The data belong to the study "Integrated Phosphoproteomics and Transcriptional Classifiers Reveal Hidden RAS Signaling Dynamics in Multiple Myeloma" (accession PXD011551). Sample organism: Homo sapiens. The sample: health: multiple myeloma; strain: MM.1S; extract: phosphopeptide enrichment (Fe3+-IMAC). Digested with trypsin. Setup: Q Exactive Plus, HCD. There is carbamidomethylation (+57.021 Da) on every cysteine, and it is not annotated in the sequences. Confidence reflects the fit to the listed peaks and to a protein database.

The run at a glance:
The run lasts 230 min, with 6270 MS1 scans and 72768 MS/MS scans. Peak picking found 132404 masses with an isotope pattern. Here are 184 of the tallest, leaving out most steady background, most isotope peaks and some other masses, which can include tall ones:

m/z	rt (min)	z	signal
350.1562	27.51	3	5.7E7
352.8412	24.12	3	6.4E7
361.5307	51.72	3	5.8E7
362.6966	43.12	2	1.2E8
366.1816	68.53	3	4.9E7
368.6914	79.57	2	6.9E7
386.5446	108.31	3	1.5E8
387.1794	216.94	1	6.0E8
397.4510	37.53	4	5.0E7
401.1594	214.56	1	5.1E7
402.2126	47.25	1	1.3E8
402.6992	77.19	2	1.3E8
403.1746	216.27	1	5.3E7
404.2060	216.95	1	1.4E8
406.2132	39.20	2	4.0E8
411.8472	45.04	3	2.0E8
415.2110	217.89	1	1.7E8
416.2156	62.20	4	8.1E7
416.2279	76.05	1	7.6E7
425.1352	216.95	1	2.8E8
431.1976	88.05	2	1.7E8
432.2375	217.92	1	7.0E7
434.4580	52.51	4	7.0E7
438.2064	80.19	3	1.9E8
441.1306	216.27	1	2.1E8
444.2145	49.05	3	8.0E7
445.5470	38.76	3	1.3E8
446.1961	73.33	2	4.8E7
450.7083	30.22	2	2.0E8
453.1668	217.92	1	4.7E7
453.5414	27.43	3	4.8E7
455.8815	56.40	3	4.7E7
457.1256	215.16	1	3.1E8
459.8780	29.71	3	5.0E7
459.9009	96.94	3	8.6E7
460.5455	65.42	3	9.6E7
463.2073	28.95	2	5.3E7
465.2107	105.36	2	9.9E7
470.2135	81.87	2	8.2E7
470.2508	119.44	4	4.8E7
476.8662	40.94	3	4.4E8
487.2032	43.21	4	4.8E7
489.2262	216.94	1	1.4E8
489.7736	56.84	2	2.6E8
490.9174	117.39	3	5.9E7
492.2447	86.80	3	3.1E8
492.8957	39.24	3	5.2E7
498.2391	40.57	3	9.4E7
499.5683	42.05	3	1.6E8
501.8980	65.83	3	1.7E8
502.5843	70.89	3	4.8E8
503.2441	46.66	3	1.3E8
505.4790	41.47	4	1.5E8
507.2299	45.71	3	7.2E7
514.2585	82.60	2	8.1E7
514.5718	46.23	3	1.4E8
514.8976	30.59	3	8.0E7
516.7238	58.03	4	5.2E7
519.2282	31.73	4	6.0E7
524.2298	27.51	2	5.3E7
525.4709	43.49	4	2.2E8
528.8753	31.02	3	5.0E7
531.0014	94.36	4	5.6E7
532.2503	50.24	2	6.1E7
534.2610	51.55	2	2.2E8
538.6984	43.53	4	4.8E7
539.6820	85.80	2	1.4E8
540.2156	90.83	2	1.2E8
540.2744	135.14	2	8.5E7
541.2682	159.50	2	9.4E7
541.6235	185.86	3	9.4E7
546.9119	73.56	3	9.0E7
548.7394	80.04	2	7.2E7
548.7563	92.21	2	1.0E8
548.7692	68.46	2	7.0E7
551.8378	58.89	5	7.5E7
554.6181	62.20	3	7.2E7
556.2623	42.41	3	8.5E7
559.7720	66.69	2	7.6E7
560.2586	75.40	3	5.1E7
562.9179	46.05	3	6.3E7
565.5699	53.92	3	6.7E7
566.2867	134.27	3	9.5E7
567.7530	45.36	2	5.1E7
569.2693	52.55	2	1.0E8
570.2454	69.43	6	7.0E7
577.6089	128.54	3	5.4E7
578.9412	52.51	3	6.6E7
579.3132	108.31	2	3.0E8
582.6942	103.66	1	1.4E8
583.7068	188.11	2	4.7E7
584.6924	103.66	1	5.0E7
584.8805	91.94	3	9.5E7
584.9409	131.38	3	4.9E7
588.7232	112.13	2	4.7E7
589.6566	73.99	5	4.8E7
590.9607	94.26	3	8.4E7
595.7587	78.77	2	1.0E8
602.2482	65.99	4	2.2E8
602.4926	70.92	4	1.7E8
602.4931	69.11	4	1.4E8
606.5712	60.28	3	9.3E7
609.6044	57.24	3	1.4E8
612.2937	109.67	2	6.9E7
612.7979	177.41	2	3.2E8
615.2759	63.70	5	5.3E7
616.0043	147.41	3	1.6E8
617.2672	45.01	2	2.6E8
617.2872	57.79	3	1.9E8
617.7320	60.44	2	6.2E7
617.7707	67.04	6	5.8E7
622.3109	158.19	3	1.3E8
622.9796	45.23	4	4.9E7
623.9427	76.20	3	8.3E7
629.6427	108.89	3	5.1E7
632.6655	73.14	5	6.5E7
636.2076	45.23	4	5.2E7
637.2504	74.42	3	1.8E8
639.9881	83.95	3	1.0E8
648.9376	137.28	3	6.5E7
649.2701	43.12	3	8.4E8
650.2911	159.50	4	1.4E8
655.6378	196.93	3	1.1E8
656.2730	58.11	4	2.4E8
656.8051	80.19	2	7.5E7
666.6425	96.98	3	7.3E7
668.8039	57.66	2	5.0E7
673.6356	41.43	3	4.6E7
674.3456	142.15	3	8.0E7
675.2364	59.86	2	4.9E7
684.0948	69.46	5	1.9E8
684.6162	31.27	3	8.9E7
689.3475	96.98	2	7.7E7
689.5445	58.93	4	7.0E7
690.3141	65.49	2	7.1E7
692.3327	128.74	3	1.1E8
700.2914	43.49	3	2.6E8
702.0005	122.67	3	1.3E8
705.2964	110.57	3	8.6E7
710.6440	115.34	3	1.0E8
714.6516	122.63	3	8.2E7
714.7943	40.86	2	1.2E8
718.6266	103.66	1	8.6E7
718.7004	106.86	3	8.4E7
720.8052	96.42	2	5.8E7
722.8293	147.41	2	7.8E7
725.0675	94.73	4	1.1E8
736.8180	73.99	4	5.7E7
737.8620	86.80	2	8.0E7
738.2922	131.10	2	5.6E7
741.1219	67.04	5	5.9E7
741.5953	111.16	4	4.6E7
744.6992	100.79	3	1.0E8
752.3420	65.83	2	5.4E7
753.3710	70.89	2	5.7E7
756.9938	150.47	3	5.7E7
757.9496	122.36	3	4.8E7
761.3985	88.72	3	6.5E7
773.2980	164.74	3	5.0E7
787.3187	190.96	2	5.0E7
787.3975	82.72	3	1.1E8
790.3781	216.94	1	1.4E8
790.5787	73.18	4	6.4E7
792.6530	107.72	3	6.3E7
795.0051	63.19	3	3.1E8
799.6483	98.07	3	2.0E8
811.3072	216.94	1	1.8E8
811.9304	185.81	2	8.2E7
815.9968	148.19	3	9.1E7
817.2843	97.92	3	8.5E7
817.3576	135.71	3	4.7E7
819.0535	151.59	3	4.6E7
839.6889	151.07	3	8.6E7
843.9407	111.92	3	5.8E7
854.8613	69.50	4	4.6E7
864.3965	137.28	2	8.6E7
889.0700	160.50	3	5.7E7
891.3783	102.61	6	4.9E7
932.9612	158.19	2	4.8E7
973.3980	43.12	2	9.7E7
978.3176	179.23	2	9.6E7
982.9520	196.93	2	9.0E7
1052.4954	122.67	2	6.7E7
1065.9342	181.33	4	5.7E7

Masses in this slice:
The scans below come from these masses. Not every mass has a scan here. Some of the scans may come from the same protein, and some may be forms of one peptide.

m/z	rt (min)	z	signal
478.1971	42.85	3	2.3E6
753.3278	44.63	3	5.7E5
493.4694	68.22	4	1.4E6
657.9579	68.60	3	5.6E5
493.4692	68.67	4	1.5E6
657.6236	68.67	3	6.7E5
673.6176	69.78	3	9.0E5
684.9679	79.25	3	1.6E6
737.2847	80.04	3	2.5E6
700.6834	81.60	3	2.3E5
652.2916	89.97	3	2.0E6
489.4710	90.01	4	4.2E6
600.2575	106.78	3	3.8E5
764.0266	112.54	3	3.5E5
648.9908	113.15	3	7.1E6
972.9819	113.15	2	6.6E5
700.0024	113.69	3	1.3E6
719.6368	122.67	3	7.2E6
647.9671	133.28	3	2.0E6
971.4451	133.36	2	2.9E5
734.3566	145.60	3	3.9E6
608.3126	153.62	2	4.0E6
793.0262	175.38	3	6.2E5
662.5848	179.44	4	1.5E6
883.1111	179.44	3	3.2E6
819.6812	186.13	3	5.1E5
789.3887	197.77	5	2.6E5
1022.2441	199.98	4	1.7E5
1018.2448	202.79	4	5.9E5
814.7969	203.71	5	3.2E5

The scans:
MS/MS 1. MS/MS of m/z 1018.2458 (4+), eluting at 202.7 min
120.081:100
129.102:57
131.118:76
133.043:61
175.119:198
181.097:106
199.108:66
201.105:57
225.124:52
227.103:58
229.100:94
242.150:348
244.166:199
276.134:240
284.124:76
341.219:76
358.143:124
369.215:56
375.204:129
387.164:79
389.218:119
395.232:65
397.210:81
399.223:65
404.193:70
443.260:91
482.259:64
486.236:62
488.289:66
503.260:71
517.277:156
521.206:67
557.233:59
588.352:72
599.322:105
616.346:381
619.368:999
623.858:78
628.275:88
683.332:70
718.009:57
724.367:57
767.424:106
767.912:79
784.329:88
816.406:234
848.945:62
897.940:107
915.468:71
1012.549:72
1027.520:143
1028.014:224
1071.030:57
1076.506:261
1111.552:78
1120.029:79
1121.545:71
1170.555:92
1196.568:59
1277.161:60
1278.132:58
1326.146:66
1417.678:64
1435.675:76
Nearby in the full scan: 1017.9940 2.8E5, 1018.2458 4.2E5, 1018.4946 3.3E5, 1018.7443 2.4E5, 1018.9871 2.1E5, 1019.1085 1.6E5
Top hit: LQFQVPEGLCASSPTLTSPMEYPSPVNS(+79.97)LHTPPLHR isolated at M+2 - tentative, 50% / LQFQVPEGLCASSPTLTSPMEYPSPVNSLHT(+79.97)PPLHR isolated at M+2 - speculative, 30% / LQFQVPEGLCASSPTLTSPMEYPS(+79.97)PVNSLHTPPLHR isolated at M+2 - speculative, 5%
The site of the modification is ambiguous.
Protein: Protein-tyrosine kinase 2-beta (PTK2B, Q14289)
Ion assignments (best match): y1 +R (175.119) | y5 (619.368) | y12^2 (724.367) | y14^2 +PS (816.406) | y15^2 +Y (897.940) | y18^2 +PME (1076.506) | y18^3 (718.009) | y19^2 +S (1120.029) | y20^2 +T (1170.555) | y23^2 +PTL (1326.146) | b2 +LQ (242.150) | b3 +F (389.218) | b4 +Q (517.277) | b5 +V (616.346) | b9 (1012.549) | b13 (1417.678) | y14-H3PO4^2 (767.424) | y15-H3PO4^2 (848.945) | y18-H3PO4^2 (1027.520) | y19-H3PO4^2 (1071.030) | y23-H3PO4^2 (1277.161) | b2-NH3 (225.124) | b5-NH3 (599.322) | a5 (588.352) | internal PT-H2O (181.097) | internal PT (199.108) | internal PM-CO (201.105) | internal PE (227.103) | internal PM (229.100) | internal QF (276.134) | internal PEG (284.124) | internal PME (358.143) | internal FQV (375.204) | internal PEGL (397.210) | internal SPTL (399.223) | internal QFQ (404.193) | internal QFQV (503.260) | internal PMEY (521.206) | internal PEGLCA (628.275) | Imm-F (120.081) | Imm-C(cam) (133.043) | y18-H3PO4^2+i (1028.014)

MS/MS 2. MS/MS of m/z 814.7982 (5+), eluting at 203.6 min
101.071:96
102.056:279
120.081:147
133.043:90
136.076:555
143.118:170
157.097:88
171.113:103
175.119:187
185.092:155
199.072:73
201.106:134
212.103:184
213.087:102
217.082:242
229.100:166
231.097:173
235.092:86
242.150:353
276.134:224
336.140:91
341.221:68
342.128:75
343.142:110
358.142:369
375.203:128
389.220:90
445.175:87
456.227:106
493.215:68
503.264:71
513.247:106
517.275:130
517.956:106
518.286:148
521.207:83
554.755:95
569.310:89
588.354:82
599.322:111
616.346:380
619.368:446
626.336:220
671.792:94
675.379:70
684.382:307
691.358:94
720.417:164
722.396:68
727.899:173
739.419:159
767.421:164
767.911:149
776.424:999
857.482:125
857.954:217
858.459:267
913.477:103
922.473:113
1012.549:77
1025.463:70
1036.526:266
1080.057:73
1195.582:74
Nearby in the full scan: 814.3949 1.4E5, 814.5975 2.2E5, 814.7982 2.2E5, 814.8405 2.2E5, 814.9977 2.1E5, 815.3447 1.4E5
Top hit: LQFQVPEGLCASS(+79.97)PTLTSPMEYPSPVNSLHTPPLHR isolated at M+2 - tentative, 50% / LQFQVPEGLCAS(+79.97)SPTLTSPMEYPSPVNSLHTPPLHR isolated at M+2 - speculative, 15% / LQFQVPEGLCASSPTLTS(+79.97)PMEYPSPVNSLHTPPLHR isolated at M+2 - speculative, 10% / LQFQVPEGLCASSPT(+79.97)LTSPMEYPSPVNSLHTPPLHR isolated at M+2 - speculative, 5%
The site of the modification is ambiguous.
Protein: Protein-tyrosine kinase 2-beta (PTK2B, Q14289)
Ion assignments (best match): y1 +R (175.119) | y5 (619.368) | y6 +T (720.417) | y7 +H (857.482) | y12^2 (684.382) | y13^2 +S (727.899) | y14^2 +P (776.424) | y14^3 (517.956) | y15^2 +Y (857.954) | y16^2 +E (922.473) | y18^2 +PM (1036.526) | y18^3 (691.358) | b2 +LQ (242.150) | b3 +F (389.220) | b4 +Q (517.275) | b5 +V (616.346) | b9 (1012.549) | y12-H2O^2 (675.379) | y14-H2O^2 (767.421) | y14-NH3^2 (767.911) | y16-H2O^2 (913.477) | b5-NH3 (599.322) | a5 (588.354) | internal GL-CO (143.118) | internal SP-CO (157.097) | internal GL (171.113) | internal SP (185.092) | internal PM-CO (201.106) | internal PM (229.100) | internal QF (276.134) | internal PME (358.142) | internal FQV (375.203) | internal SPME (445.175) | internal QFQV (503.264) | internal PMEY (521.207) | Imm-Q (101.071) | Imm-E (102.056) | Imm-F (120.081) | Imm-C(cam) (133.043) | Imm-Y (136.076) | y14^3+i (518.286) | y15^2+i (858.459)

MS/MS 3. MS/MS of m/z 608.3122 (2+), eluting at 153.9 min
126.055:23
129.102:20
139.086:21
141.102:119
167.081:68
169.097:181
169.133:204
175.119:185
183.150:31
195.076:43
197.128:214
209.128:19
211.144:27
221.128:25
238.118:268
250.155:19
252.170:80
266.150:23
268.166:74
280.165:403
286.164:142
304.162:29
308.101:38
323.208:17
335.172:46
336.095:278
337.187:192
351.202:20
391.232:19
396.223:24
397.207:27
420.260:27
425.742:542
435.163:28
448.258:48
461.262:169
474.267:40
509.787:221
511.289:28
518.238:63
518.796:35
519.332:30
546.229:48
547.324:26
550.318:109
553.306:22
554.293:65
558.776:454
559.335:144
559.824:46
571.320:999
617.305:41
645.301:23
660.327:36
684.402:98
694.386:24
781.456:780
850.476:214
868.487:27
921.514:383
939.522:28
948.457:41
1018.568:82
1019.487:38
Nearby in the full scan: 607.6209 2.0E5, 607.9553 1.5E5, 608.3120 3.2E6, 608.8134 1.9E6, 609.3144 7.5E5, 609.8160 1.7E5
Top hit: VPAS(+79.97)PLPGLER - firm, 99%
Protein: Serine/threonine-protein kinase MARK2 (MARK2, Q7KZI7)
Ion assignments: y1 +R (175.119) | y2 +E (304.162) | y4 +GL (474.267) | y5 +P (571.320) | y5^2 (286.164) | y6 +L (684.402) | y7 +P (781.456) | y7^2 (391.232) | y8 +S(+79.97) (948.457) | y9 +A (1019.487) | y10^2 +P (558.776) | b2 +VP (197.128) | b3 +A (268.166) | b4 +S(+79.97) (435.163) | b6 +PL (645.301) | y5-H2O (553.306) | y5-NH3 (554.293) | y8-H3PO4 (850.476) | y8-H3PO4^2 (425.742) | y9-H3PO4 (921.514) | y9-H3PO4^2 (461.262) | y10-H3PO4 (1018.568) | y10-H3PO4^2 (509.787) | b3-H2O (250.155) | b4-H3PO4 (337.187) | b6-H3PO4 (547.324) | a2 (169.133) | a6 (617.305) | internal PA-CO (141.102) | internal PA (169.097) | internal PL-CO (183.150) | internal PL (211.144) | internal PAS(+79.97) (336.095) | internal PGLE (397.207) | internal PAS(+79.97)PL (546.229)

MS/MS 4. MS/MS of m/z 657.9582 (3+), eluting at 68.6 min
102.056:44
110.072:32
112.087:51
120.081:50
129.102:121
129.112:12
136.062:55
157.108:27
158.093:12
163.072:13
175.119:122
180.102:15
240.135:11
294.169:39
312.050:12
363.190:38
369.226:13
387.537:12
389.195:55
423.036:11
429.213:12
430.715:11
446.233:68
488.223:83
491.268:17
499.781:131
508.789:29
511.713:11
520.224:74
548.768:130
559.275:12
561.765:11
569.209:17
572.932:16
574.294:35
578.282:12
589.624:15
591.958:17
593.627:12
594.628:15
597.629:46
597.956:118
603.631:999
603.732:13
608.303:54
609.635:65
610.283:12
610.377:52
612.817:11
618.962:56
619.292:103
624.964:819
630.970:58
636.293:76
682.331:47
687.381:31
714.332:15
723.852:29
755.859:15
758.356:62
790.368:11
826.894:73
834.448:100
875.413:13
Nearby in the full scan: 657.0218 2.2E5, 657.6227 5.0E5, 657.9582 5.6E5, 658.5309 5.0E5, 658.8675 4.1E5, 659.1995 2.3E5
Top hit: RHS(+79.97)M(+15.99)REEDFIQPSSR isolated at M+1 - firm, 99%
Protein: Protein-tyrosine kinase 2-beta (PTK2B, Q14289)
Ion assignments: y1 +R (175.119) | y4 +PSS (446.233) | y5 +Q (574.294) | y6 +I (687.381) | y7 +F (834.448) | y11^2 (682.331) | y12^2 +M(+15.99) (755.859) | b2 +RH (294.169) | b8^2 (569.209) | y1-H2O (157.108) | y1-NH3 (158.093) | y4-NH3 (429.213) | y12-CH4SO^2 (723.852) | y13-H3PO4^2 (790.368) | b3-H3PO4 (363.190) | b8-H3PO4^2 (520.224) | b11-H3PO4^2 (714.332) | a1 (129.112) | precursor-H3PO4^3 (624.964) | precursor-CH4SO^3 (636.293) | Imm-E (102.056) | Imm-H (110.072) | Imm-R-NH3 (112.087) | Imm-F (120.081)

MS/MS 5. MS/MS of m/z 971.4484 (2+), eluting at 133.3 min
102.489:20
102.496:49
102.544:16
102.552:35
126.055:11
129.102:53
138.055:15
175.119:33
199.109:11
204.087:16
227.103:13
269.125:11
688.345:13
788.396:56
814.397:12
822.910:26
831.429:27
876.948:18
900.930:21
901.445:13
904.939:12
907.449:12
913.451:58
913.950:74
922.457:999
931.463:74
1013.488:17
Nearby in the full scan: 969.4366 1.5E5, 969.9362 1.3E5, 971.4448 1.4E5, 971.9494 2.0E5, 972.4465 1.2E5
Top hit: AQS(+79.97)SLCLRDETLAGGQR - good, 85%
Protein: Coiled-coil domain-containing protein 88B (CCDC88B, A6NC98)
Ion assignments: y1 +R (175.119) | y8 (831.429) | y12^2 (688.345) | y14^2 +SL (788.396) | y8-NH3 (814.397) | y15-H3PO4^2 (822.910) | b3-H3PO4 (269.125) | b9-H3PO4 (1013.488) | precursor-H3PO4^2 (922.457)

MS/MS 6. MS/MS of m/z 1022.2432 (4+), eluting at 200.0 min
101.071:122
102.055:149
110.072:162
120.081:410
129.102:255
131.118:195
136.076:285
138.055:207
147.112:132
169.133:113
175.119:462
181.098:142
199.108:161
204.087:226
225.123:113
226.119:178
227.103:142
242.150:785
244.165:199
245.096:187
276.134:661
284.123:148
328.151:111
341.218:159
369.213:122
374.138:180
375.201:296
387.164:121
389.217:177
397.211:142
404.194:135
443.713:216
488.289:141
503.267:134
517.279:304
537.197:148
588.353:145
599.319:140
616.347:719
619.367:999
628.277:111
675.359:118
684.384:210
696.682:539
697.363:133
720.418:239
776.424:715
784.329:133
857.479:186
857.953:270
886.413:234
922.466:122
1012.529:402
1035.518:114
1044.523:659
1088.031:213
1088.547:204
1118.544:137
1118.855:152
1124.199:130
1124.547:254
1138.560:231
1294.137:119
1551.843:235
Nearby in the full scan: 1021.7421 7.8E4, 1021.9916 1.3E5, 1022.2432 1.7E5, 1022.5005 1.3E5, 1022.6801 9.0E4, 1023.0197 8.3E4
Top hit: LQFQVPEGLCASS(+79.97)PTLTSPM(+15.99)EYPSPVNSLHTPPLHR isolated at M+2 - fair, 70% / LQFQVPEGLCAS(+79.97)SPTLTSPM(+15.99)EYPSPVNSLHTPPLHR isolated at M+2 - speculative, 15%
The site of the modification is ambiguous.
Protein: Protein-tyrosine kinase 2-beta (PTK2B, Q14289)
Ion assignments (best match): y1 +R (175.119) | y5 (619.367) | y6 +T (720.418) | y7 +H (857.479) | y12^2 (684.384) | y14 +PS (1551.843) | y14^2 (776.424) | y15^2 +Y (857.953) | y16^2 +E (922.466) | y18^2 +PM(+15.99) (1044.523) | y18^3 (696.682) | y19^2 +S (1088.031) | y20^2 +T (1138.560) | y23^2 +PTL (1294.137) | b2 +LQ (242.150) | b3 +F (389.217) | b4 +Q (517.279) | b5 +V (616.347) | b9 (1012.529) | y18-H2O^2 (1035.518) | b2-NH3 (225.123) | b5-NH3 (599.319) | a5 (588.353) | internal PT-H2O (181.098) | internal PT (199.108) | internal PE (227.103) | internal PM(+15.99) (245.096) | internal QF (276.134) | internal PEG (284.123) | internal PM(+15.99)E (374.138) | internal FQV (375.201) | internal PEGL (397.211) | internal QFQ (404.194) | internal PEGLCA (628.277) | Imm-Q (101.071) | Imm-E (102.055) | Imm-H (110.072) | Imm-F (120.081) | Imm-Y (136.076)

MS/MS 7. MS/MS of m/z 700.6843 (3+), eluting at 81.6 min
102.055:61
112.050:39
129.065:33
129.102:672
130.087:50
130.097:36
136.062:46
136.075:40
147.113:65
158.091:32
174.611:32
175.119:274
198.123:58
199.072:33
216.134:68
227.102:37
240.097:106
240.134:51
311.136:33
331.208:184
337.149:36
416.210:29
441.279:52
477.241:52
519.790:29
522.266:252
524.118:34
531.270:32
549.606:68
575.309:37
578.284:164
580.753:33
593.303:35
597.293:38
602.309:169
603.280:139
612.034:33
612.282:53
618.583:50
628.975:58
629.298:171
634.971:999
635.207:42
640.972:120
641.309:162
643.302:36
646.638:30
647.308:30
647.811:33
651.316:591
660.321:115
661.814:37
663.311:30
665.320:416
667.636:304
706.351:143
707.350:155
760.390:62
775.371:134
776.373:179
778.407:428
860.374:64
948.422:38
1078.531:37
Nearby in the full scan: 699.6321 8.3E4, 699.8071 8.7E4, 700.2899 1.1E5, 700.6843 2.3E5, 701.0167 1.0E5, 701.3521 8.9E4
Top hit: KKTTPT(+79.97)PSTNSVLSTSTNR - speculative, 35% / KKTT(+79.97)PTPSTNSVLSTSTNR - speculative, 30% / KKTTPTPS(+79.97)TNSVLSTSTNR - speculative, 15% / KKT(+79.97)TPTPSTNSVLSTSTNR - speculative, 10%
The site of the modification is ambiguous.
Protein: Serine/threonine-protein kinase MARK2 (MARK2, Q7KZI7)
Ion assignments (best match): y1 +R (175.119) | y4 +STN (477.241) | y5 +T (578.284) | y6 +S (665.320) | y7 +L (778.407) | y10 +NSV (1078.531) | b2^2 +KK (129.102) | b11^2 (612.282) | b12^2 +V (661.814) | y1-NH3 (158.091) | y6-H2O (647.308) | y7-H2O (760.390) | y10-NH3^2 (531.270) | b4-H2O (441.279) | b10-H3PO4^2 (519.790) | b11-H2O^2 (603.280)

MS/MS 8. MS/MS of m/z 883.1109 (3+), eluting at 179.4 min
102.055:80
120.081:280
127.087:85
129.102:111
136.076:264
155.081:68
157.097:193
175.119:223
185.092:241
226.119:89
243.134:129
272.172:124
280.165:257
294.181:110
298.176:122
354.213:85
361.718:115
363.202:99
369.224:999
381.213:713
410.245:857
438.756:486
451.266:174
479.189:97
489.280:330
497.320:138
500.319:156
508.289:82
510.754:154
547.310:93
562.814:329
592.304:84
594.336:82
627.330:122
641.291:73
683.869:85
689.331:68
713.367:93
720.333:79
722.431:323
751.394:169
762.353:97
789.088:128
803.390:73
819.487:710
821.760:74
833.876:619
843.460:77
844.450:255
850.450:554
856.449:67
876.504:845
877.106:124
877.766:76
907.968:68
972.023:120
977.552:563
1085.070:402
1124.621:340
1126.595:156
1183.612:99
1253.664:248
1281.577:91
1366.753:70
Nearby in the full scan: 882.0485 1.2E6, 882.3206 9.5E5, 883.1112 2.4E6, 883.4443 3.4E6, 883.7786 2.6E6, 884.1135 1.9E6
Top hit: SPLT(+79.97)PEKEVGYLEFTGPPQKPPR - firm, 98%
Protein: Protein-tyrosine kinase 2-beta (PTK2B, Q14289)
Ion assignments: y1 +R (175.119) | y2 +P (272.172) | y3 +P (369.224) | y4 +K (497.320) | y6 +PQ (722.431) | y6^2 (361.718) | y7 +P (819.487) | y7^2 (410.245) | y8 +G (876.504) | y8^2 (438.756) | y9 +T (977.552) | y9^2 (489.280) | y10 +F (1124.621) | y10^2 (562.814) | y11 +E (1253.664) | y11^2 (627.330) | y12 +L (1366.753) | y15^2 +VGY (843.460) | y16^2 +E (907.968) | y17^2 +K (972.023) | y19^2 +PE (1085.070) | b2 +SP (185.092) | b3 +L (298.176) | b4 +T(+79.97) (479.189) | b11 (1281.577) | b11^2 (641.291) | b13^2 +LE (762.353) | y20-H3PO4^2 (1126.595) | b3-H2O (280.165) | b4-H3PO4 (381.213) | b11-H3PO4^2 (592.304) | b13-H3PO4^2 (713.367) | a2 (157.097) | precursor-H3PO4^3 (850.450) | precursor-H2O^3 (877.106) | internal GP-CO (127.087) | internal GP (155.081) | internal PQ (226.119) | internal LE (243.134) | internal PQK (354.213) | internal PPQK (451.266) | Imm-E (102.055) | Imm-F (120.081) | Imm-Y (136.076)

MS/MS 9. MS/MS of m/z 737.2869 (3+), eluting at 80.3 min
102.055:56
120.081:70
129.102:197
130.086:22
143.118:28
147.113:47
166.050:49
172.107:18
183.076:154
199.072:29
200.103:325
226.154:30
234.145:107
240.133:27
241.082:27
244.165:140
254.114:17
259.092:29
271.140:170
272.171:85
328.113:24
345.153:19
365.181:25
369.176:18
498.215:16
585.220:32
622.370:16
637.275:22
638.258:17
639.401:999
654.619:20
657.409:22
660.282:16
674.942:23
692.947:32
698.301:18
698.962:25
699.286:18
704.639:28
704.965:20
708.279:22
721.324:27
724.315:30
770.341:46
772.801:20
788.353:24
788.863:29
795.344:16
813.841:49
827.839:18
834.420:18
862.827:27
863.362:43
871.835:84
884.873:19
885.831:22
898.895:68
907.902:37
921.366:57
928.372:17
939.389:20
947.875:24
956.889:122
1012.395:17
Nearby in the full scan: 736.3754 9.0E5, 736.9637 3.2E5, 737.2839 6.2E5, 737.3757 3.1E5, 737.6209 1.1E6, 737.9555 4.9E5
Top hit: AQAVS(+79.97)EEEEEEEGKSSS(+79.97)PK - tentative, 60% / AQAVS(+79.97)EEEEEEEGKS(+79.97)SSPK - speculative, 20% / AQAVS(+79.97)EEEEEEEGKSS(+79.97)SPK - speculative, 15%
The site of the modification is ambiguous.
Protein: ATP-dependent RNA helicase DDX24 (DDX24, Q9GZR7)
Ion assignments (best match): y1 +K (147.113) | y2 +P (244.165) | y5 +SSS(+79.97) (585.220) | y7 +GK (770.341) | y12^2 (708.279) | y13^2 +E (772.801) | b2 +AQ (200.103) | b3 +A (271.140) | y1-H2O (129.102) | y1-NH3 (130.086) | y2-H2O (226.154) | y15-H3PO4^2 (871.835) | y16-H3PO4^2 (921.366) | y17-H3PO4^2 (956.889) | b2-NH3 (183.076) | b3-NH3 (254.114) | a2 (172.107) | Imm-E (102.055)

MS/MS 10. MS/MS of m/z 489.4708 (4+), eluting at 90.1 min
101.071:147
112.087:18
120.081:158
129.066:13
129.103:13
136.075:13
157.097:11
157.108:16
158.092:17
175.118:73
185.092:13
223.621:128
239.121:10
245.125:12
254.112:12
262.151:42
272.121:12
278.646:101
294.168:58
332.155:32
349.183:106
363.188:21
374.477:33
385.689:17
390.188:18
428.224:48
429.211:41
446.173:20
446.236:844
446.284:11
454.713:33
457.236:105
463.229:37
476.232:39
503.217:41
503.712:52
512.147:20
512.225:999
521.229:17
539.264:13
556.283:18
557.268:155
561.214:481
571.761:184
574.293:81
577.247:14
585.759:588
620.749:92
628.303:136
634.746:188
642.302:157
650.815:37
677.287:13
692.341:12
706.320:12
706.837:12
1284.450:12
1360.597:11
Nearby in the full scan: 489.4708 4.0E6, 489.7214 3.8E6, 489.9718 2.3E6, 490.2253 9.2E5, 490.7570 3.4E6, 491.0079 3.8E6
Top hit: RHS(+79.97)MREEDFIQPSSR - firm, 99%
Protein: Protein-tyrosine kinase 2-beta (PTK2B, Q14289)
Ion assignments: y1 +R (175.118) | y2 +S (262.151) | y3 +S (349.183) | y4 +P (446.236) | y4^2 (223.621) | y5 +Q (574.293) | b2 +RH (294.168) | b8^2 (561.214) | b8^3 (374.477) | b9^2 +F (634.746) | y1-H2O (157.108) | y1-NH3 (158.092) | y2-NH3 (245.125) | y3-NH3 (332.155) | y4-H2O (428.224) | y4-NH3 (429.211) | y5-H2O (556.283) | y5-NH3 (557.268) | y5-H2O^2 (278.646) | b3-H3PO4 (363.188) | b6-H3PO4^2 (390.188) | b7-H3PO4^2 (454.713) | b8-H3PO4^2 (512.225) | b9-H3PO4^2 (585.759) | b10-H3PO4^2 (642.302) | internal PS-CO (157.097) | internal PS (185.092) | Imm-Q (101.071) | Imm-R-NH3 (112.087) | Imm-F (120.081)

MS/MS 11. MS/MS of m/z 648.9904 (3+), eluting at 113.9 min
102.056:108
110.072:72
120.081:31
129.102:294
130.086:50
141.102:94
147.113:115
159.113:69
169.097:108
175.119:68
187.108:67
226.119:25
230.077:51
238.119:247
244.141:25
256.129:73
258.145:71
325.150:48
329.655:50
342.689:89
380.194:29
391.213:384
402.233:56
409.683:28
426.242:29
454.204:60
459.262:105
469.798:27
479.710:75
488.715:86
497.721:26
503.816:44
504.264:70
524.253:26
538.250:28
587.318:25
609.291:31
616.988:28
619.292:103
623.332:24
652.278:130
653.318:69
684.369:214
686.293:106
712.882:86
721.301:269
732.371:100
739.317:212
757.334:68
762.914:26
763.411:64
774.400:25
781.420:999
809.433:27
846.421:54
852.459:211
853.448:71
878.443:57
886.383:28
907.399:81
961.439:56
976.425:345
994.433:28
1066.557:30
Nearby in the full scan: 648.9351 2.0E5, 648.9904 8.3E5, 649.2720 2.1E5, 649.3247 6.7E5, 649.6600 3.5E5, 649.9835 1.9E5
Top hit: RSS(+79.97)LQSPASVAPPQGPGTK - good, 90% / RS(+79.97)SLQSPASVAPPQGPGTK - speculative, 10%
The site of the modification is ambiguous.
Protein: Coiled-coil domain-containing protein 88B (CCDC88B, A6NC98)
Ion assignments (best match): y1 +K (147.113) | y4 +PGT (402.233) | y5 +G (459.262) | y6 +Q (587.318) | y7 +P (684.369) | y7^2 (342.689) | y8 +P (781.420) | y8^2 (391.213) | y9 +A (852.459) | b2 +RS (244.141) | b5 +S(+79.97)LQ (652.278) | b6 +S (739.317) | b8 +PA (907.399) | b8^2 (454.204) | b9 +S (994.433) | b9^2 (497.721) | y1-H2O (129.102) | y1-NH3 (130.086) | y8-H2O (763.411) | b4-H3PO4 (426.242) | b6-H2O (721.301) | b7-H2O^2 (409.683) | b8-H3PO4 (809.433) | b9-H2O (976.425) | b9-H2O^2 (488.715) | b10-H2O^2 (538.250) | b11-H3PO4 (1066.557) | internal PA-CO (141.102) | internal SV-CO (159.113) | internal PA (169.097) | internal SV (187.108) | internal PQ (226.119) | internal SPA-H2O (238.119) | internal SPA (256.129) | internal ASV (258.145) | internal PPQG (380.194)

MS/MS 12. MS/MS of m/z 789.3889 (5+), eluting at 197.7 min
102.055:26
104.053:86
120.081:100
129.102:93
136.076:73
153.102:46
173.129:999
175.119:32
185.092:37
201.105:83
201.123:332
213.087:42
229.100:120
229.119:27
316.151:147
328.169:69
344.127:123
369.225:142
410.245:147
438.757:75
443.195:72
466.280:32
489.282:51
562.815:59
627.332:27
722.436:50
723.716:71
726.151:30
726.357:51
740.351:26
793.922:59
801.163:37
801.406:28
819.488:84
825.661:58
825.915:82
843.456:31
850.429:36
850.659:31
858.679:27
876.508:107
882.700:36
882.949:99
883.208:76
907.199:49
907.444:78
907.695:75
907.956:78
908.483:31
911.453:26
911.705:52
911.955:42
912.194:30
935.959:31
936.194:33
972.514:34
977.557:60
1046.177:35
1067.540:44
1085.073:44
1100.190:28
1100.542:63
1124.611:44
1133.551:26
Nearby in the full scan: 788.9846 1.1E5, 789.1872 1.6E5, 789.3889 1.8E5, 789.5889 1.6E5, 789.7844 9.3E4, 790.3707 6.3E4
Top hit: SLDPMVYMNDKS(+79.97)PLTPEKEVGYLEFTGPPQKPPR isolated at M+2 - tentative, 55% / SLDPMVYMNDKSPLT(+79.97)PEKEVGYLEFTGPPQKPPR isolated at M+2 - speculative, 25% / SLDPMVY(+79.97)MNDKSPLTPEKEVGYLEFTGPPQKPPR isolated at M+2 - speculative, 5%
The site of the modification is ambiguous.
Protein: Protein-tyrosine kinase 2-beta (PTK2B, Q14289)
Ion assignments (best match): y1 +R (175.119) | y3 +PP (369.225) | y6 +PQK (722.436) | y7 +P (819.488) | y7^2 (410.245) | y8 +G (876.508) | y8^2 (438.757) | y9 +T (977.557) | y9^2 (489.282) | y10 +F (1124.611) | y10^2 (562.815) | y11^2 +E (627.332) | y14^2 +GYL (793.922) | y15^2 +V (843.456) | y19^2 (1085.073) | y19^3 (723.716) | y28^3 (1100.190) | b2 +SL (201.123) | b3 +D (316.151) | a2 (173.129) | internal DP-CO (185.092) | internal PM-CO (201.105) | internal DP (213.087) | internal PM (229.100) | internal LD (229.119) | internal PMV (328.169) | internal DPM (344.127) | internal DPMV (443.195) | Imm-E (102.055) | Imm-M (104.053) | Imm-F (120.081) | Imm-Y (136.076)

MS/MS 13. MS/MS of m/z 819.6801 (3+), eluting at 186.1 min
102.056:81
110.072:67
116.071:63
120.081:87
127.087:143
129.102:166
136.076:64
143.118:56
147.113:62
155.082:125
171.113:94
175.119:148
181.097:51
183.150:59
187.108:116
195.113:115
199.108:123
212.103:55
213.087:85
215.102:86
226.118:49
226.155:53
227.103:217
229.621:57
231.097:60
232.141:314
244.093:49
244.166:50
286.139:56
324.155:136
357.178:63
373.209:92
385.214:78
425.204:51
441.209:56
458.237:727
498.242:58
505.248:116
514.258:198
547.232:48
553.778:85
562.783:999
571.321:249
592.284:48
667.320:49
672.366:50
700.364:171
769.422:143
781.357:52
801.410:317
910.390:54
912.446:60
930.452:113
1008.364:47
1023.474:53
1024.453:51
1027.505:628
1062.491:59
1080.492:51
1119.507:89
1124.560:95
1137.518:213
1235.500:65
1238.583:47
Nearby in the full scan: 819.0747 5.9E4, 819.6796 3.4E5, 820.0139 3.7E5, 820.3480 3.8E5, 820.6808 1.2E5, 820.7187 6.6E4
Top hit: LGADGAGS(+79.97)TES(+79.97)LGGPPETELPEGR - tentative, 55% / LGADGAGST(+79.97)ES(+79.97)LGGPPETELPEGR - speculative, 25% / LGADGAGS(+79.97)T(+79.97)ESLGGPPETELPEGR - speculative, 20%
The site of the modification is ambiguous.
Protein: Coiled-coil domain-containing protein 88B (CCDC88B, A6NC98)
Ion assignments (best match): y1 +R (175.119) | y2 +G (232.141) | y3^2 +E (181.097) | y4 +P (458.237) | y4^2 (229.621) | y5 +L (571.321) | y6 +E (700.364) | y7 +T (801.410) | y8 +E (930.452) | y9 +P (1027.505) | y9^2 (514.258) | y10 +P (1124.560) | y10^2 (562.783) | b2 +LG (171.113) | b4 +AD (357.178) | y4-NH3 (441.209) | y8-H2O (912.446) | y9-H2O^2 (505.248) | y10-H2O^2 (553.778) | b11-H3PO4 (1008.364) | b14-H3PO4 (1235.500) | a2 (143.118) | internal GP-CO (127.087) | internal GP (155.082) | internal PP (195.113) | internal PE-CO (199.108) | internal GGP (212.103) | internal TE-H2O (213.087) | internal PE (227.103) | internal TE (231.097) | internal GAD (244.093) | internal PPE (324.155) | internal PPET (425.204) | Imm-E (102.056)

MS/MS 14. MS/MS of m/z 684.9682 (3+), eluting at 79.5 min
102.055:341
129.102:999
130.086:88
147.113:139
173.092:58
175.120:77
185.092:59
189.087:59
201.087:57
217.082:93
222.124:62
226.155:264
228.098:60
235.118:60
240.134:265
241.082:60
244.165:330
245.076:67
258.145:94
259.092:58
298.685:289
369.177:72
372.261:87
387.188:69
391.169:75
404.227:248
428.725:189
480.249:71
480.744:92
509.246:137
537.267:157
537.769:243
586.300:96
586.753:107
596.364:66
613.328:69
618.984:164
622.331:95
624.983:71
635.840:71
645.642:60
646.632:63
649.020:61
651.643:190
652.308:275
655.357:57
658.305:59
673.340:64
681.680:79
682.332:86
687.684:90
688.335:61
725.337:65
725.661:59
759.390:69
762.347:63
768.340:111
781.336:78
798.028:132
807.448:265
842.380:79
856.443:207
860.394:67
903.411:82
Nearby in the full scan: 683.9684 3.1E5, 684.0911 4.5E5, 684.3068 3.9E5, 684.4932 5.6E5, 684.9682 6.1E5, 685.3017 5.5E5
Top hit: GRNS(+79.97)ATSADEQPHIGNYR - tentative, 40% / GRNSATS(+79.97)ADEQPHIGNYR - speculative, 30% / GRNSAT(+79.97)SADEQPHIGNYR - speculative, 20%
The site of the modification is ambiguous.
Protein: Serine/threonine-protein kinase MARK2 (MARK2, Q7KZI7)
Ion assignments (best match): y1 +R (175.120) | y4 +GNY (509.246) | y5 +I (622.331) | y6 +H (759.390) | y7 +P (856.443) | y7^2 (428.725) | b9-H3PO4 (842.380) | precursor-H3PO4^3 (652.308) | Imm-E (102.055)

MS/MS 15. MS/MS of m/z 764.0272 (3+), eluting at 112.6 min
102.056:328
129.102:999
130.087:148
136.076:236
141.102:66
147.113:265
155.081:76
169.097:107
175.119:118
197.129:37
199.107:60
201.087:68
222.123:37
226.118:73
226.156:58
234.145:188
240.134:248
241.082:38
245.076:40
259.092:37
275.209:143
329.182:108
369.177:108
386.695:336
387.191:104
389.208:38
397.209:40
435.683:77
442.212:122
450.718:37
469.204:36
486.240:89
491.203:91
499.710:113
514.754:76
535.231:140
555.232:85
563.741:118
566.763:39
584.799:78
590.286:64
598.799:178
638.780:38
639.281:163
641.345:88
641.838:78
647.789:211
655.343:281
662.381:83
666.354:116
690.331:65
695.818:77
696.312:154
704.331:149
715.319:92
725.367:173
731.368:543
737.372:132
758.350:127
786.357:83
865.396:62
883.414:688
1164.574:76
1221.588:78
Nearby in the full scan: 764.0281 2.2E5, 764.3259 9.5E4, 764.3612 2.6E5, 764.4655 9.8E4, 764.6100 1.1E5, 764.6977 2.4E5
Top hit: QRRFS(+79.97)DQAGPAIPTSNSYSK - firm, 99%
Protein: a variant or close relative of Serine/threonine-protein kinase MARK2 (MARK2, Q7KZI7)
Ion assignments: y1 +K (147.113) | y2 +S (234.145) | y3 +Y (397.209) | y3^2 (199.107) | y7 (786.357) | y8 +P (883.414) | y8^2 (442.212) | y11 +PAI (1164.574) | y12 +G (1221.588) | b6^2 (435.683) | b7^2 +Q (499.710) | b8^2 +A (535.231) | b9^2 +G (563.741) | b11^2 +PA (647.789) | b12^2 +I (704.331) | y1-H2O (129.102) | y1-NH3 (130.087) | y8-H2O (865.396) | b5-H3PO4^2 (329.182) | b6-H3PO4^2 (386.695) | b7-H3PO4^2 (450.718) | b7-NH3^2 (491.203) | b8-H3PO4^2 (486.240) | b9-H3PO4^2 (514.754) | b9-NH3^2 (555.232) | b11-H3PO4^2 (598.799) | b11-H2O^2 (638.780) | b11-NH3^2 (639.281) | b12-H3PO4^2 (655.343) | b12-NH3^2 (695.818) | precursor-H3PO4^3 (731.368) | precursor-NH3^3 (758.350) | internal PA-CO (141.102) | internal GP (155.081) | internal PA (169.097) | internal AGP (226.118) | Imm-Y (136.076)

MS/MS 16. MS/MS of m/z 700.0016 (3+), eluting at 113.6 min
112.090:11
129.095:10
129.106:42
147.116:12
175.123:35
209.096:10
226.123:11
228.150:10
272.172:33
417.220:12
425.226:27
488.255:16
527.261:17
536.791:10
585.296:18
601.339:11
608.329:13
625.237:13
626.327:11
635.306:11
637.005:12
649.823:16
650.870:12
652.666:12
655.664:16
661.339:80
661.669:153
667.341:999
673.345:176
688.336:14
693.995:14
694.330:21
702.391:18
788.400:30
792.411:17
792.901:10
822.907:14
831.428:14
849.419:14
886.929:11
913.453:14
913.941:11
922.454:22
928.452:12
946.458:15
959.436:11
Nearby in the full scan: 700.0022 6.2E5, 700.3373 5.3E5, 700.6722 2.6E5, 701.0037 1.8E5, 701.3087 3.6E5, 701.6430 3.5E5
Compared with scan 5, this peptide measures about 156.10 Da heavier. The peaks in common include that scan's y8, y12^2 and y14^2.
Top hit: RAQS(+79.97)SLCLRDETLAGGQR - good, 95%
Protein: Coiled-coil domain-containing protein 88B (CCDC88B, A6NC98)
Ion assignments: y4 (417.220) | y5 +A (488.255) | y6 +L (601.339) | y7 +T (702.391) | y8 +E (831.428) | y9 +D (946.458) | y11^2 +LR (608.329) | y12^2 +C (688.336) | y14^2 +SL (788.400) | b2 +RA (228.150) | y9-H2O (928.452) | y15-H3PO4^2 (822.907) | y16-H3PO4^2 (886.929) | y17-H3PO4^2 (922.454) | b4-H3PO4 (425.226) | b10-H3PO4^2 (585.296) | b11-H3PO4^2 (649.823) | b14-H3PO4^2 (792.411) | b16-H3PO4^2 (849.419) | b17-H3PO4^2 (913.453) | precursor-H3PO4^3 (667.341) | precursor-H2O^3 (693.995) | precursor-NH3^3 (694.330)

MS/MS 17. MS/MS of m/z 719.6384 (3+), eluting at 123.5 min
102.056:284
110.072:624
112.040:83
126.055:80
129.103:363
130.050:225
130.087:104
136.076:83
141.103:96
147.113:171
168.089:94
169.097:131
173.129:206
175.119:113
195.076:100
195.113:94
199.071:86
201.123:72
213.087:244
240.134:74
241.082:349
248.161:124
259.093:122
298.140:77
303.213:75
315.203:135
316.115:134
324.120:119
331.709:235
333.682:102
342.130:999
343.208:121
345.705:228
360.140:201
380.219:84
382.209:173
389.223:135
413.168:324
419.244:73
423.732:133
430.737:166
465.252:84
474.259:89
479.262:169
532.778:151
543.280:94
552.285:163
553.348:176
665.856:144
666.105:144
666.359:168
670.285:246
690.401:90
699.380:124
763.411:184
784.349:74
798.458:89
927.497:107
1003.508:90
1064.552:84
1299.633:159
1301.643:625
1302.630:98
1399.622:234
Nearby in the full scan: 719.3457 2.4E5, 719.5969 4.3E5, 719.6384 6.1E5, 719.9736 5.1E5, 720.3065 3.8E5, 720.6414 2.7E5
Top hit: none found

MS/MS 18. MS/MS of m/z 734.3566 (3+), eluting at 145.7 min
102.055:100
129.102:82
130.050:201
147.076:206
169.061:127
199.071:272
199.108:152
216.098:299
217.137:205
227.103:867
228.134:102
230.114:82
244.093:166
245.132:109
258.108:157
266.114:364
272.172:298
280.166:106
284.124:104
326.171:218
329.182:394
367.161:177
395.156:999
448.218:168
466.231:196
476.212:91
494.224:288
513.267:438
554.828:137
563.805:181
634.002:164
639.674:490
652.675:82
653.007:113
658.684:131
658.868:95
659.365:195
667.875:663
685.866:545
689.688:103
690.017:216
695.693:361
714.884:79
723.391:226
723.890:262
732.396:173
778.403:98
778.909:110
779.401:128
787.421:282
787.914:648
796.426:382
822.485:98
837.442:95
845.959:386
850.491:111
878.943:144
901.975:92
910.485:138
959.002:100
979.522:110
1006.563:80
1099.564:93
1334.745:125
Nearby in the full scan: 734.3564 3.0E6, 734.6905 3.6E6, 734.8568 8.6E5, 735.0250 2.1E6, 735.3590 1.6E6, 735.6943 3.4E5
Top hit: EGPEVQEPEKRPLTPSLS(+79.97)Q - tentative, 50% / EGPEVQEPEKRPLTPS(+79.97)LSQ - speculative, 30% / EGPEVQEPEKRPLT(+79.97)PSLSQ - speculative, 15%
The site of the modification is ambiguous.
Protein: Coiled-coil domain-containing protein 88B (CCDC88B, A6NC98)
Ion assignments (best match): y1 +Q (147.076) | b3 +EGP (284.124) | y1-NH3 (130.050) | y2-H3PO4 (216.098) | y3-H3PO4 (329.182) | y5-H3PO4 (513.267) | y10-H3PO4^2 (554.828) | y12-H3PO4 (1334.745) | y12-H3PO4^2 (667.875) | y13-H3PO4^2 (732.396) | y14-H3PO4^2 (796.426) | y15-H3PO4^2 (845.959) | y16-H3PO4^2 (910.485) | y17-H3PO4^2 (959.002) | b2-H2O (169.061) | b3-H2O (266.114) | b4-H2O (395.156) | b5-H2O (494.224) | b16-H2O^2 (878.943) | a1 (102.055) | internal TP (199.108) | internal PE (227.103) | internal VQ (228.134) | internal QE-CO (230.114) | internal QE (258.108) | internal PEV (326.171)

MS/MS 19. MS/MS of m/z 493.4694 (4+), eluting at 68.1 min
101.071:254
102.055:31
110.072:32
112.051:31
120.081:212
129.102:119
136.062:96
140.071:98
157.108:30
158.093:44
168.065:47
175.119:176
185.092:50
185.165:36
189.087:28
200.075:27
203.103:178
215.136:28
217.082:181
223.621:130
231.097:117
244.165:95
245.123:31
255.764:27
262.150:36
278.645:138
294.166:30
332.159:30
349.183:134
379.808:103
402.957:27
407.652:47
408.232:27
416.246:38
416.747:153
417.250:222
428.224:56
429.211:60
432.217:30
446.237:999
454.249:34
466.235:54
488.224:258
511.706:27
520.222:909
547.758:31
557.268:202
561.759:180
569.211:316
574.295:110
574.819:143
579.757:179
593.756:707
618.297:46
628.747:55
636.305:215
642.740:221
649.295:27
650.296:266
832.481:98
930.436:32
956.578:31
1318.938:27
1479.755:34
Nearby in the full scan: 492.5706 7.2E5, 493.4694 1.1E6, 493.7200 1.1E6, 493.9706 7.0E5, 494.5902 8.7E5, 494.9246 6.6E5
Relative to scan 10, the neutral mass is about 15.99 Da heavier. Recurring here: that scan's b2, y1, y2, y3, y4, y4^2 and y5. Shifted by that mass, divided by the ion's charge: scan 10's b8^2 to 569.211, b8^3 to 379.808, b9^2 to 642.740.
Top hit: RHS(+79.97)M(+15.99)REEDFIQPSSR - firm, 99%
Protein: Protein-tyrosine kinase 2-beta (PTK2B, Q14289)
Ion assignments: y1 +R (175.119) | y2 +S (262.150) | y3 +S (349.183) | y4 +P (446.237) | y4^2 (223.621) | y5 +Q (574.295) | b2 +RH (294.166) | b7^2 (511.706) | b8^2 +D (569.211) | b8^3 (379.808) | b9^2 +F (642.740) | y1-H2O (157.108) | y1-NH3 (158.093) | y2-NH3 (245.123) | y3-NH3 (332.159) | y4-H2O (428.224) | y4-NH3 (429.211) | y5-NH3 (557.268) | y5-H2O^2 (278.645) | y8-H2O^2 (466.235) | b8-H3PO4^2 (520.222) | b9-H3PO4^2 (593.756) | b10-H3PO4^2 (650.296) | internal PS (185.092) | Imm-Q (101.071) | Imm-E (102.055) | Imm-H (110.072) | Imm-F (120.081)

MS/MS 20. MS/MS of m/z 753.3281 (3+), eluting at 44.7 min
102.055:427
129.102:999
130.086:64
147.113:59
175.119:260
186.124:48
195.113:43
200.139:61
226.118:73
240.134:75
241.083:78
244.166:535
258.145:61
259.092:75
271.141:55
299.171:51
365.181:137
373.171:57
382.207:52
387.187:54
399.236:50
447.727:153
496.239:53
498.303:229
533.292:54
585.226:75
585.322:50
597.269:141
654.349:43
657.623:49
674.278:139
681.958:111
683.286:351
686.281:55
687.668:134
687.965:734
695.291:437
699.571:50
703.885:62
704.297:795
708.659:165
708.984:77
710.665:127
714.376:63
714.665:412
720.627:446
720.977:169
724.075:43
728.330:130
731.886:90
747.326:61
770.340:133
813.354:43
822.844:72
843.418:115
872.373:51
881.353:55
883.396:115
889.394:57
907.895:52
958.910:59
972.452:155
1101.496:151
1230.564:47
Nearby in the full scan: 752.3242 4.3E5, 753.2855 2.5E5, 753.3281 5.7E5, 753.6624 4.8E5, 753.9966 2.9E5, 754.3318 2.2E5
Top hit: KAQAVSEEEEEEEGKSSS(+79.97)PK - tentative, 50% / KAQAVSEEEEEEEGKS(+79.97)SSPK - speculative, 25% / KAQAVSEEEEEEEGKSS(+79.97)SPK - speculative, 20%
The site of the modification is ambiguous.
Protein: ATP-dependent RNA helicase DDX24 (DDX24, Q9GZR7)
Ion assignments (best match): y1 +K (147.113) | y2 +P (244.166) | y5 +SSS(+79.97) (585.226) | y7 +GK (770.340) | b2 +KA (200.139) | b4 +QA (399.236) | b5 +V (498.303) | b7 +SE (714.376) | b8 +E (843.418) | b9 +E (972.452) | b10 +E (1101.496) | y1-H2O (129.102) | y1-NH3 (130.086) | b4-NH3 (382.207) | b16-NH3^2 (872.373) | b18-H3PO4^2 (958.910) | precursor-H2O^3 (747.326) | Imm-E (102.055)

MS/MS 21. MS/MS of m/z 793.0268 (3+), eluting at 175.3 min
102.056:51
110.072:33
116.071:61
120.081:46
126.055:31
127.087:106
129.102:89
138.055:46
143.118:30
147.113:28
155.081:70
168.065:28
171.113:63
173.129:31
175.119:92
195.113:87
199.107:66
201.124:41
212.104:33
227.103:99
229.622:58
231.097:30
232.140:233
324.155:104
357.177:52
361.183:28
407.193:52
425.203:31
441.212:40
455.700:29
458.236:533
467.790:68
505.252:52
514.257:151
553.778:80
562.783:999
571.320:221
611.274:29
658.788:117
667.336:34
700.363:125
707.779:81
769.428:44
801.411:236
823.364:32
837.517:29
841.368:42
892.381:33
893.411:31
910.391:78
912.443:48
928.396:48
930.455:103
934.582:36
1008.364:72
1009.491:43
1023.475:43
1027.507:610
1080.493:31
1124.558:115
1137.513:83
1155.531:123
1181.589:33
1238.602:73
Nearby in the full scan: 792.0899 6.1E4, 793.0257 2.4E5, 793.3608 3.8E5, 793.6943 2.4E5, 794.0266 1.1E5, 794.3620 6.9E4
Top hit: LGADGAGS(+79.97)TESLGGPPETELPEGR - tentative, 55% / LGADGAGST(+79.97)ESLGGPPETELPEGR - speculative, 25% / LGADGAGSTES(+79.97)LGGPPETELPEGR - speculative, 20%
The site of the modification is ambiguous.
Protein: Coiled-coil domain-containing protein 88B (CCDC88B, A6NC98)
Ion assignments (best match): y1 +R (175.119) | y2 +G (232.140) | y3 +E (361.183) | y4 +P (458.236) | y4^2 (229.622) | y5 +L (571.320) | y6 +E (700.363) | y7 +T (801.411) | y8 +E (930.455) | y9 +P (1027.507) | y9^2 (514.257) | y10 +P (1124.558) | y10^2 (562.783) | y11 +G (1181.589) | y12 +G (1238.602) | b2 +LG (171.113) | b4 +AD (357.177) | y4-NH3 (441.212) | y8-H2O (912.443) | y9-H2O (1009.491) | y9-H2O^2 (505.252) | y10-H2O^2 (553.778) | y13-H2O^2 (667.336) | b8-H3PO4 (611.274) | b10-H3PO4 (841.368) | b11-H3PO4 (928.396) | b11-H2O (1008.364) | b14-H3PO4 (1155.531) | a2 (143.118) | internal GP-CO (127.087) | internal GP (155.081) | internal SL-CO (173.129) | internal PP (195.113) | internal PE-CO (199.107) | internal SL (201.124) | internal GGP (212.104) | internal PE (227.103) | internal TE (231.097) | internal PPE (324.155) | internal PPET (425.203) | Imm-E (102.056)

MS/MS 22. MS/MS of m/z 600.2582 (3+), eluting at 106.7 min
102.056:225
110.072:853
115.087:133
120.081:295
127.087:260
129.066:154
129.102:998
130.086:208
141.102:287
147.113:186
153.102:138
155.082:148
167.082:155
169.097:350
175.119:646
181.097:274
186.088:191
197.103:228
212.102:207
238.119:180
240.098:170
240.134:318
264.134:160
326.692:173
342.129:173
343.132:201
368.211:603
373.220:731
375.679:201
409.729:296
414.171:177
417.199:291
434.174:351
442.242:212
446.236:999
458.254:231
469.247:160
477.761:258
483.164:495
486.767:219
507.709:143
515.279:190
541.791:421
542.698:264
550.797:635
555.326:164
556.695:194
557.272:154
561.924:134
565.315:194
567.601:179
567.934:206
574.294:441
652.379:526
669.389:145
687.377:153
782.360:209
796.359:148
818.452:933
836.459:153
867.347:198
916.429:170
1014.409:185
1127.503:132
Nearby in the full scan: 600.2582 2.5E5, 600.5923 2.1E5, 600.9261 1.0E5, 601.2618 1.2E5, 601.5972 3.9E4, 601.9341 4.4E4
Against scan 10, this peptide measures about 156.10 Da lighter. Recurring here: scan 10's y1, y4 and y5. Shifted by that mass, divided by the ion's charge: that scan's b8^2 to 483.164 (b7^2 here), b9^2 to 556.695 (b8^2 here).
Top hit: HS(+79.97)MREEDFIQPSSR - good, 90%
Protein: Protein-tyrosine kinase 2-beta (PTK2B, Q14289)
Ion assignments: y1 +R (175.119) | y4 +PSS (446.236) | y5 +Q (574.294) | y6 +I (687.377) | b7^2 (483.164) | b8^2 +F (556.695) | y5-NH3 (557.272) | y13-H3PO4^2 (782.360) | b7-H3PO4 (867.347) | b7-H3PO4^2 (434.174) | b8-H3PO4 (1014.409) | b8-H3PO4^2 (507.709) | b9-H3PO4 (1127.503) | precursor-H3PO4^3 (567.601) | Imm-E (102.056) | Imm-H (110.072) | Imm-F (120.081) | precursor-H3PO4^3+i (567.934)

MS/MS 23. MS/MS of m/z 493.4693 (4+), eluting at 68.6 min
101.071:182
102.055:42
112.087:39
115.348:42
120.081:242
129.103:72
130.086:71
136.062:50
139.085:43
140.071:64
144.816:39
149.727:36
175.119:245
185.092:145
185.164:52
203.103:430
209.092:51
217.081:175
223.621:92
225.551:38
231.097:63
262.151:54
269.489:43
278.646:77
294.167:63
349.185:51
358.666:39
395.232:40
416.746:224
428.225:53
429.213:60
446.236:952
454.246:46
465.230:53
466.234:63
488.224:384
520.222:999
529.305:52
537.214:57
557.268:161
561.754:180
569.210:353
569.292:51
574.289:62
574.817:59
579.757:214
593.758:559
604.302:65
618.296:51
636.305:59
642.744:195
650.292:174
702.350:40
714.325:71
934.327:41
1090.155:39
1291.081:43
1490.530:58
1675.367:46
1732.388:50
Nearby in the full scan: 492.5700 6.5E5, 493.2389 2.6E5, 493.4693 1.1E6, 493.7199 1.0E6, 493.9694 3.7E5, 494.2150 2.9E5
The same precursor as scan 19 and at about the same time. Shared peaks include scan 19's b8^2, b9^2, y1, y2, y3, y4, y4^2 and y5.
Top hit: RHS(+79.97)M(+15.99)REEDFIQPSSR - firm, 99%
Protein: Protein-tyrosine kinase 2-beta (PTK2B, Q14289)
Ion assignments: y1 +R (175.119) | y2 +S (262.151) | y3 +S (349.185) | y4 +P (446.236) | y4^2 (223.621) | y5 +Q (574.289) | b2 +RH (294.167) | b8^2 (569.210) | b9^2 +F (642.744) | y4-H2O (428.225) | y4-NH3 (429.213) | y5-NH3 (557.268) | y5-H2O^2 (278.646) | y8-H2O^2 (466.234) | b8-H3PO4^2 (520.222) | b9-H3PO4^2 (593.758) | b10-H3PO4^2 (650.292) | b11-H3PO4^2 (714.325) | internal PS (185.092) | Imm-Q (101.071) | Imm-E (102.055) | Imm-R-NH3 (112.087) | Imm-F (120.081)

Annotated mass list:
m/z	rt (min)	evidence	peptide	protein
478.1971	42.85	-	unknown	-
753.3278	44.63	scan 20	KAQAVSEEEEEEEGKSSS(+79.97)PK (site uncertain)	DDX24
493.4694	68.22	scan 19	RHS(+79.97)M(+15.99)REEDFIQPSSR	PTK2B
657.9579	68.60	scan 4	RHS(+79.97)M(+15.99)REEDFIQPSSR isolated at M+1	PTK2B
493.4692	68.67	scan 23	RHS(+79.97)M(+15.99)REEDFIQPSSR	PTK2B
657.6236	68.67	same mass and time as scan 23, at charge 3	RHS(+79.97)M(+15.99)REEDFIQPSSR	PTK2B
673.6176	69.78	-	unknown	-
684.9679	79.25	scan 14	GRNS(+79.97)ATSADEQPHIGNYR (site uncertain)	MARK2
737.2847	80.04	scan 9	AQAVS(+79.97)EEEEEEEGKSSS(+79.97)PK (site uncertain)	DDX24
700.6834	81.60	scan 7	KKTTPT(+79.97)PSTNSVLSTSTNR (site uncertain)	MARK2
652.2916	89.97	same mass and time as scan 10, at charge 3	RHS(+79.97)MREEDFIQPSSR	PTK2B
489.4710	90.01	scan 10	RHS(+79.97)MREEDFIQPSSR	PTK2B
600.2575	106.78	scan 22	HS(+79.97)MREEDFIQPSSR	PTK2B
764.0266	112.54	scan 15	QRRFS(+79.97)DQAGPAIPTSNSYSK	a variant or close relative of MARK2
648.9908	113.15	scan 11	RSS(+79.97)LQSPASVAPPQGPGTK (site uncertain)	CCDC88B
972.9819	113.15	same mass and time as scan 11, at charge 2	RSS(+79.97)LQSPASVAPPQGPGTK (site uncertain)	CCDC88B
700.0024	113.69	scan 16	RAQS(+79.97)SLCLRDETLAGGQR	CCDC88B
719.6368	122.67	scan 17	unknown	-
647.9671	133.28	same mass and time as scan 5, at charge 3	AQS(+79.97)SLCLRDETLAGGQR	CCDC88B
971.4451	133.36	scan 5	AQS(+79.97)SLCLRDETLAGGQR	CCDC88B
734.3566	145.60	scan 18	EGPEVQEPEKRPLTPSLS(+79.97)Q (site uncertain)	CCDC88B
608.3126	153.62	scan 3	VPAS(+79.97)PLPGLER	MARK2
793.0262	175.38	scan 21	LGADGAGS(+79.97)TESLGGPPETELPEGR (site uncertain)	CCDC88B
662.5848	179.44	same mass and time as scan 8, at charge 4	SPLT(+79.97)PEKEVGYLEFTGPPQKPPR	PTK2B
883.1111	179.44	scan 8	SPLT(+79.97)PEKEVGYLEFTGPPQKPPR	PTK2B
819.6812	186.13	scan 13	LGADGAGS(+79.97)TES(+79.97)LGGPPETELPEGR (site uncertain)	CCDC88B
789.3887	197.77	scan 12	SLDPMVYMNDKS(+79.97)PLTPEKEVGYLEFTGPPQKPPR isolated at M+2 (site uncertain)	PTK2B
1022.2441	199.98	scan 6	LQFQVPEGLCASS(+79.97)PTLTSPM(+15.99)EYPSPVNSLHTPPLHR isolated at M+2 (site uncertain)	PTK2B
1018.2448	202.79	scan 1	LQFQVPEGLCASSPTLTSPMEYPSPVNS(+79.97)LHTPPLHR isolated at M+2 (site uncertain)	PTK2B
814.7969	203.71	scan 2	LQFQVPEGLCASS(+79.97)PTLTSPMEYPSPVNSLHTPPLHR isolated at M+2 (site uncertain)	PTK2B

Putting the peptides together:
- Scans 1, 2, 4, 6, 8, 10, 12, 19, 22 and 23: 5 peptides of Protein-tyrosine kinase 2-beta (PTK2B, Q14289). These scans cover residues 735-770, 776-790 and 828-861 of its 1009 residues.
- Scans 3, 7, 14 and 15: 4 peptides of Serine/threonine-protein kinase MARK2 (MARK2, Q7KZI7) or of its close relatives.
- Scans 5, 11, 13, 16, 18 and 21: 5 peptides of Coiled-coil domain-containing protein 88B (CCDC88B, A6NC98). These scans cover residues 595-613, 1338-1361, 1376-1393 and 1458-1476 of its 1476 residues.
- Scans 9 and 20: 2 peptides of ATP-dependent RNA helicase DDX24 (DDX24, Q9GZR7). These scans cover residues 77-96 of its 859 residues.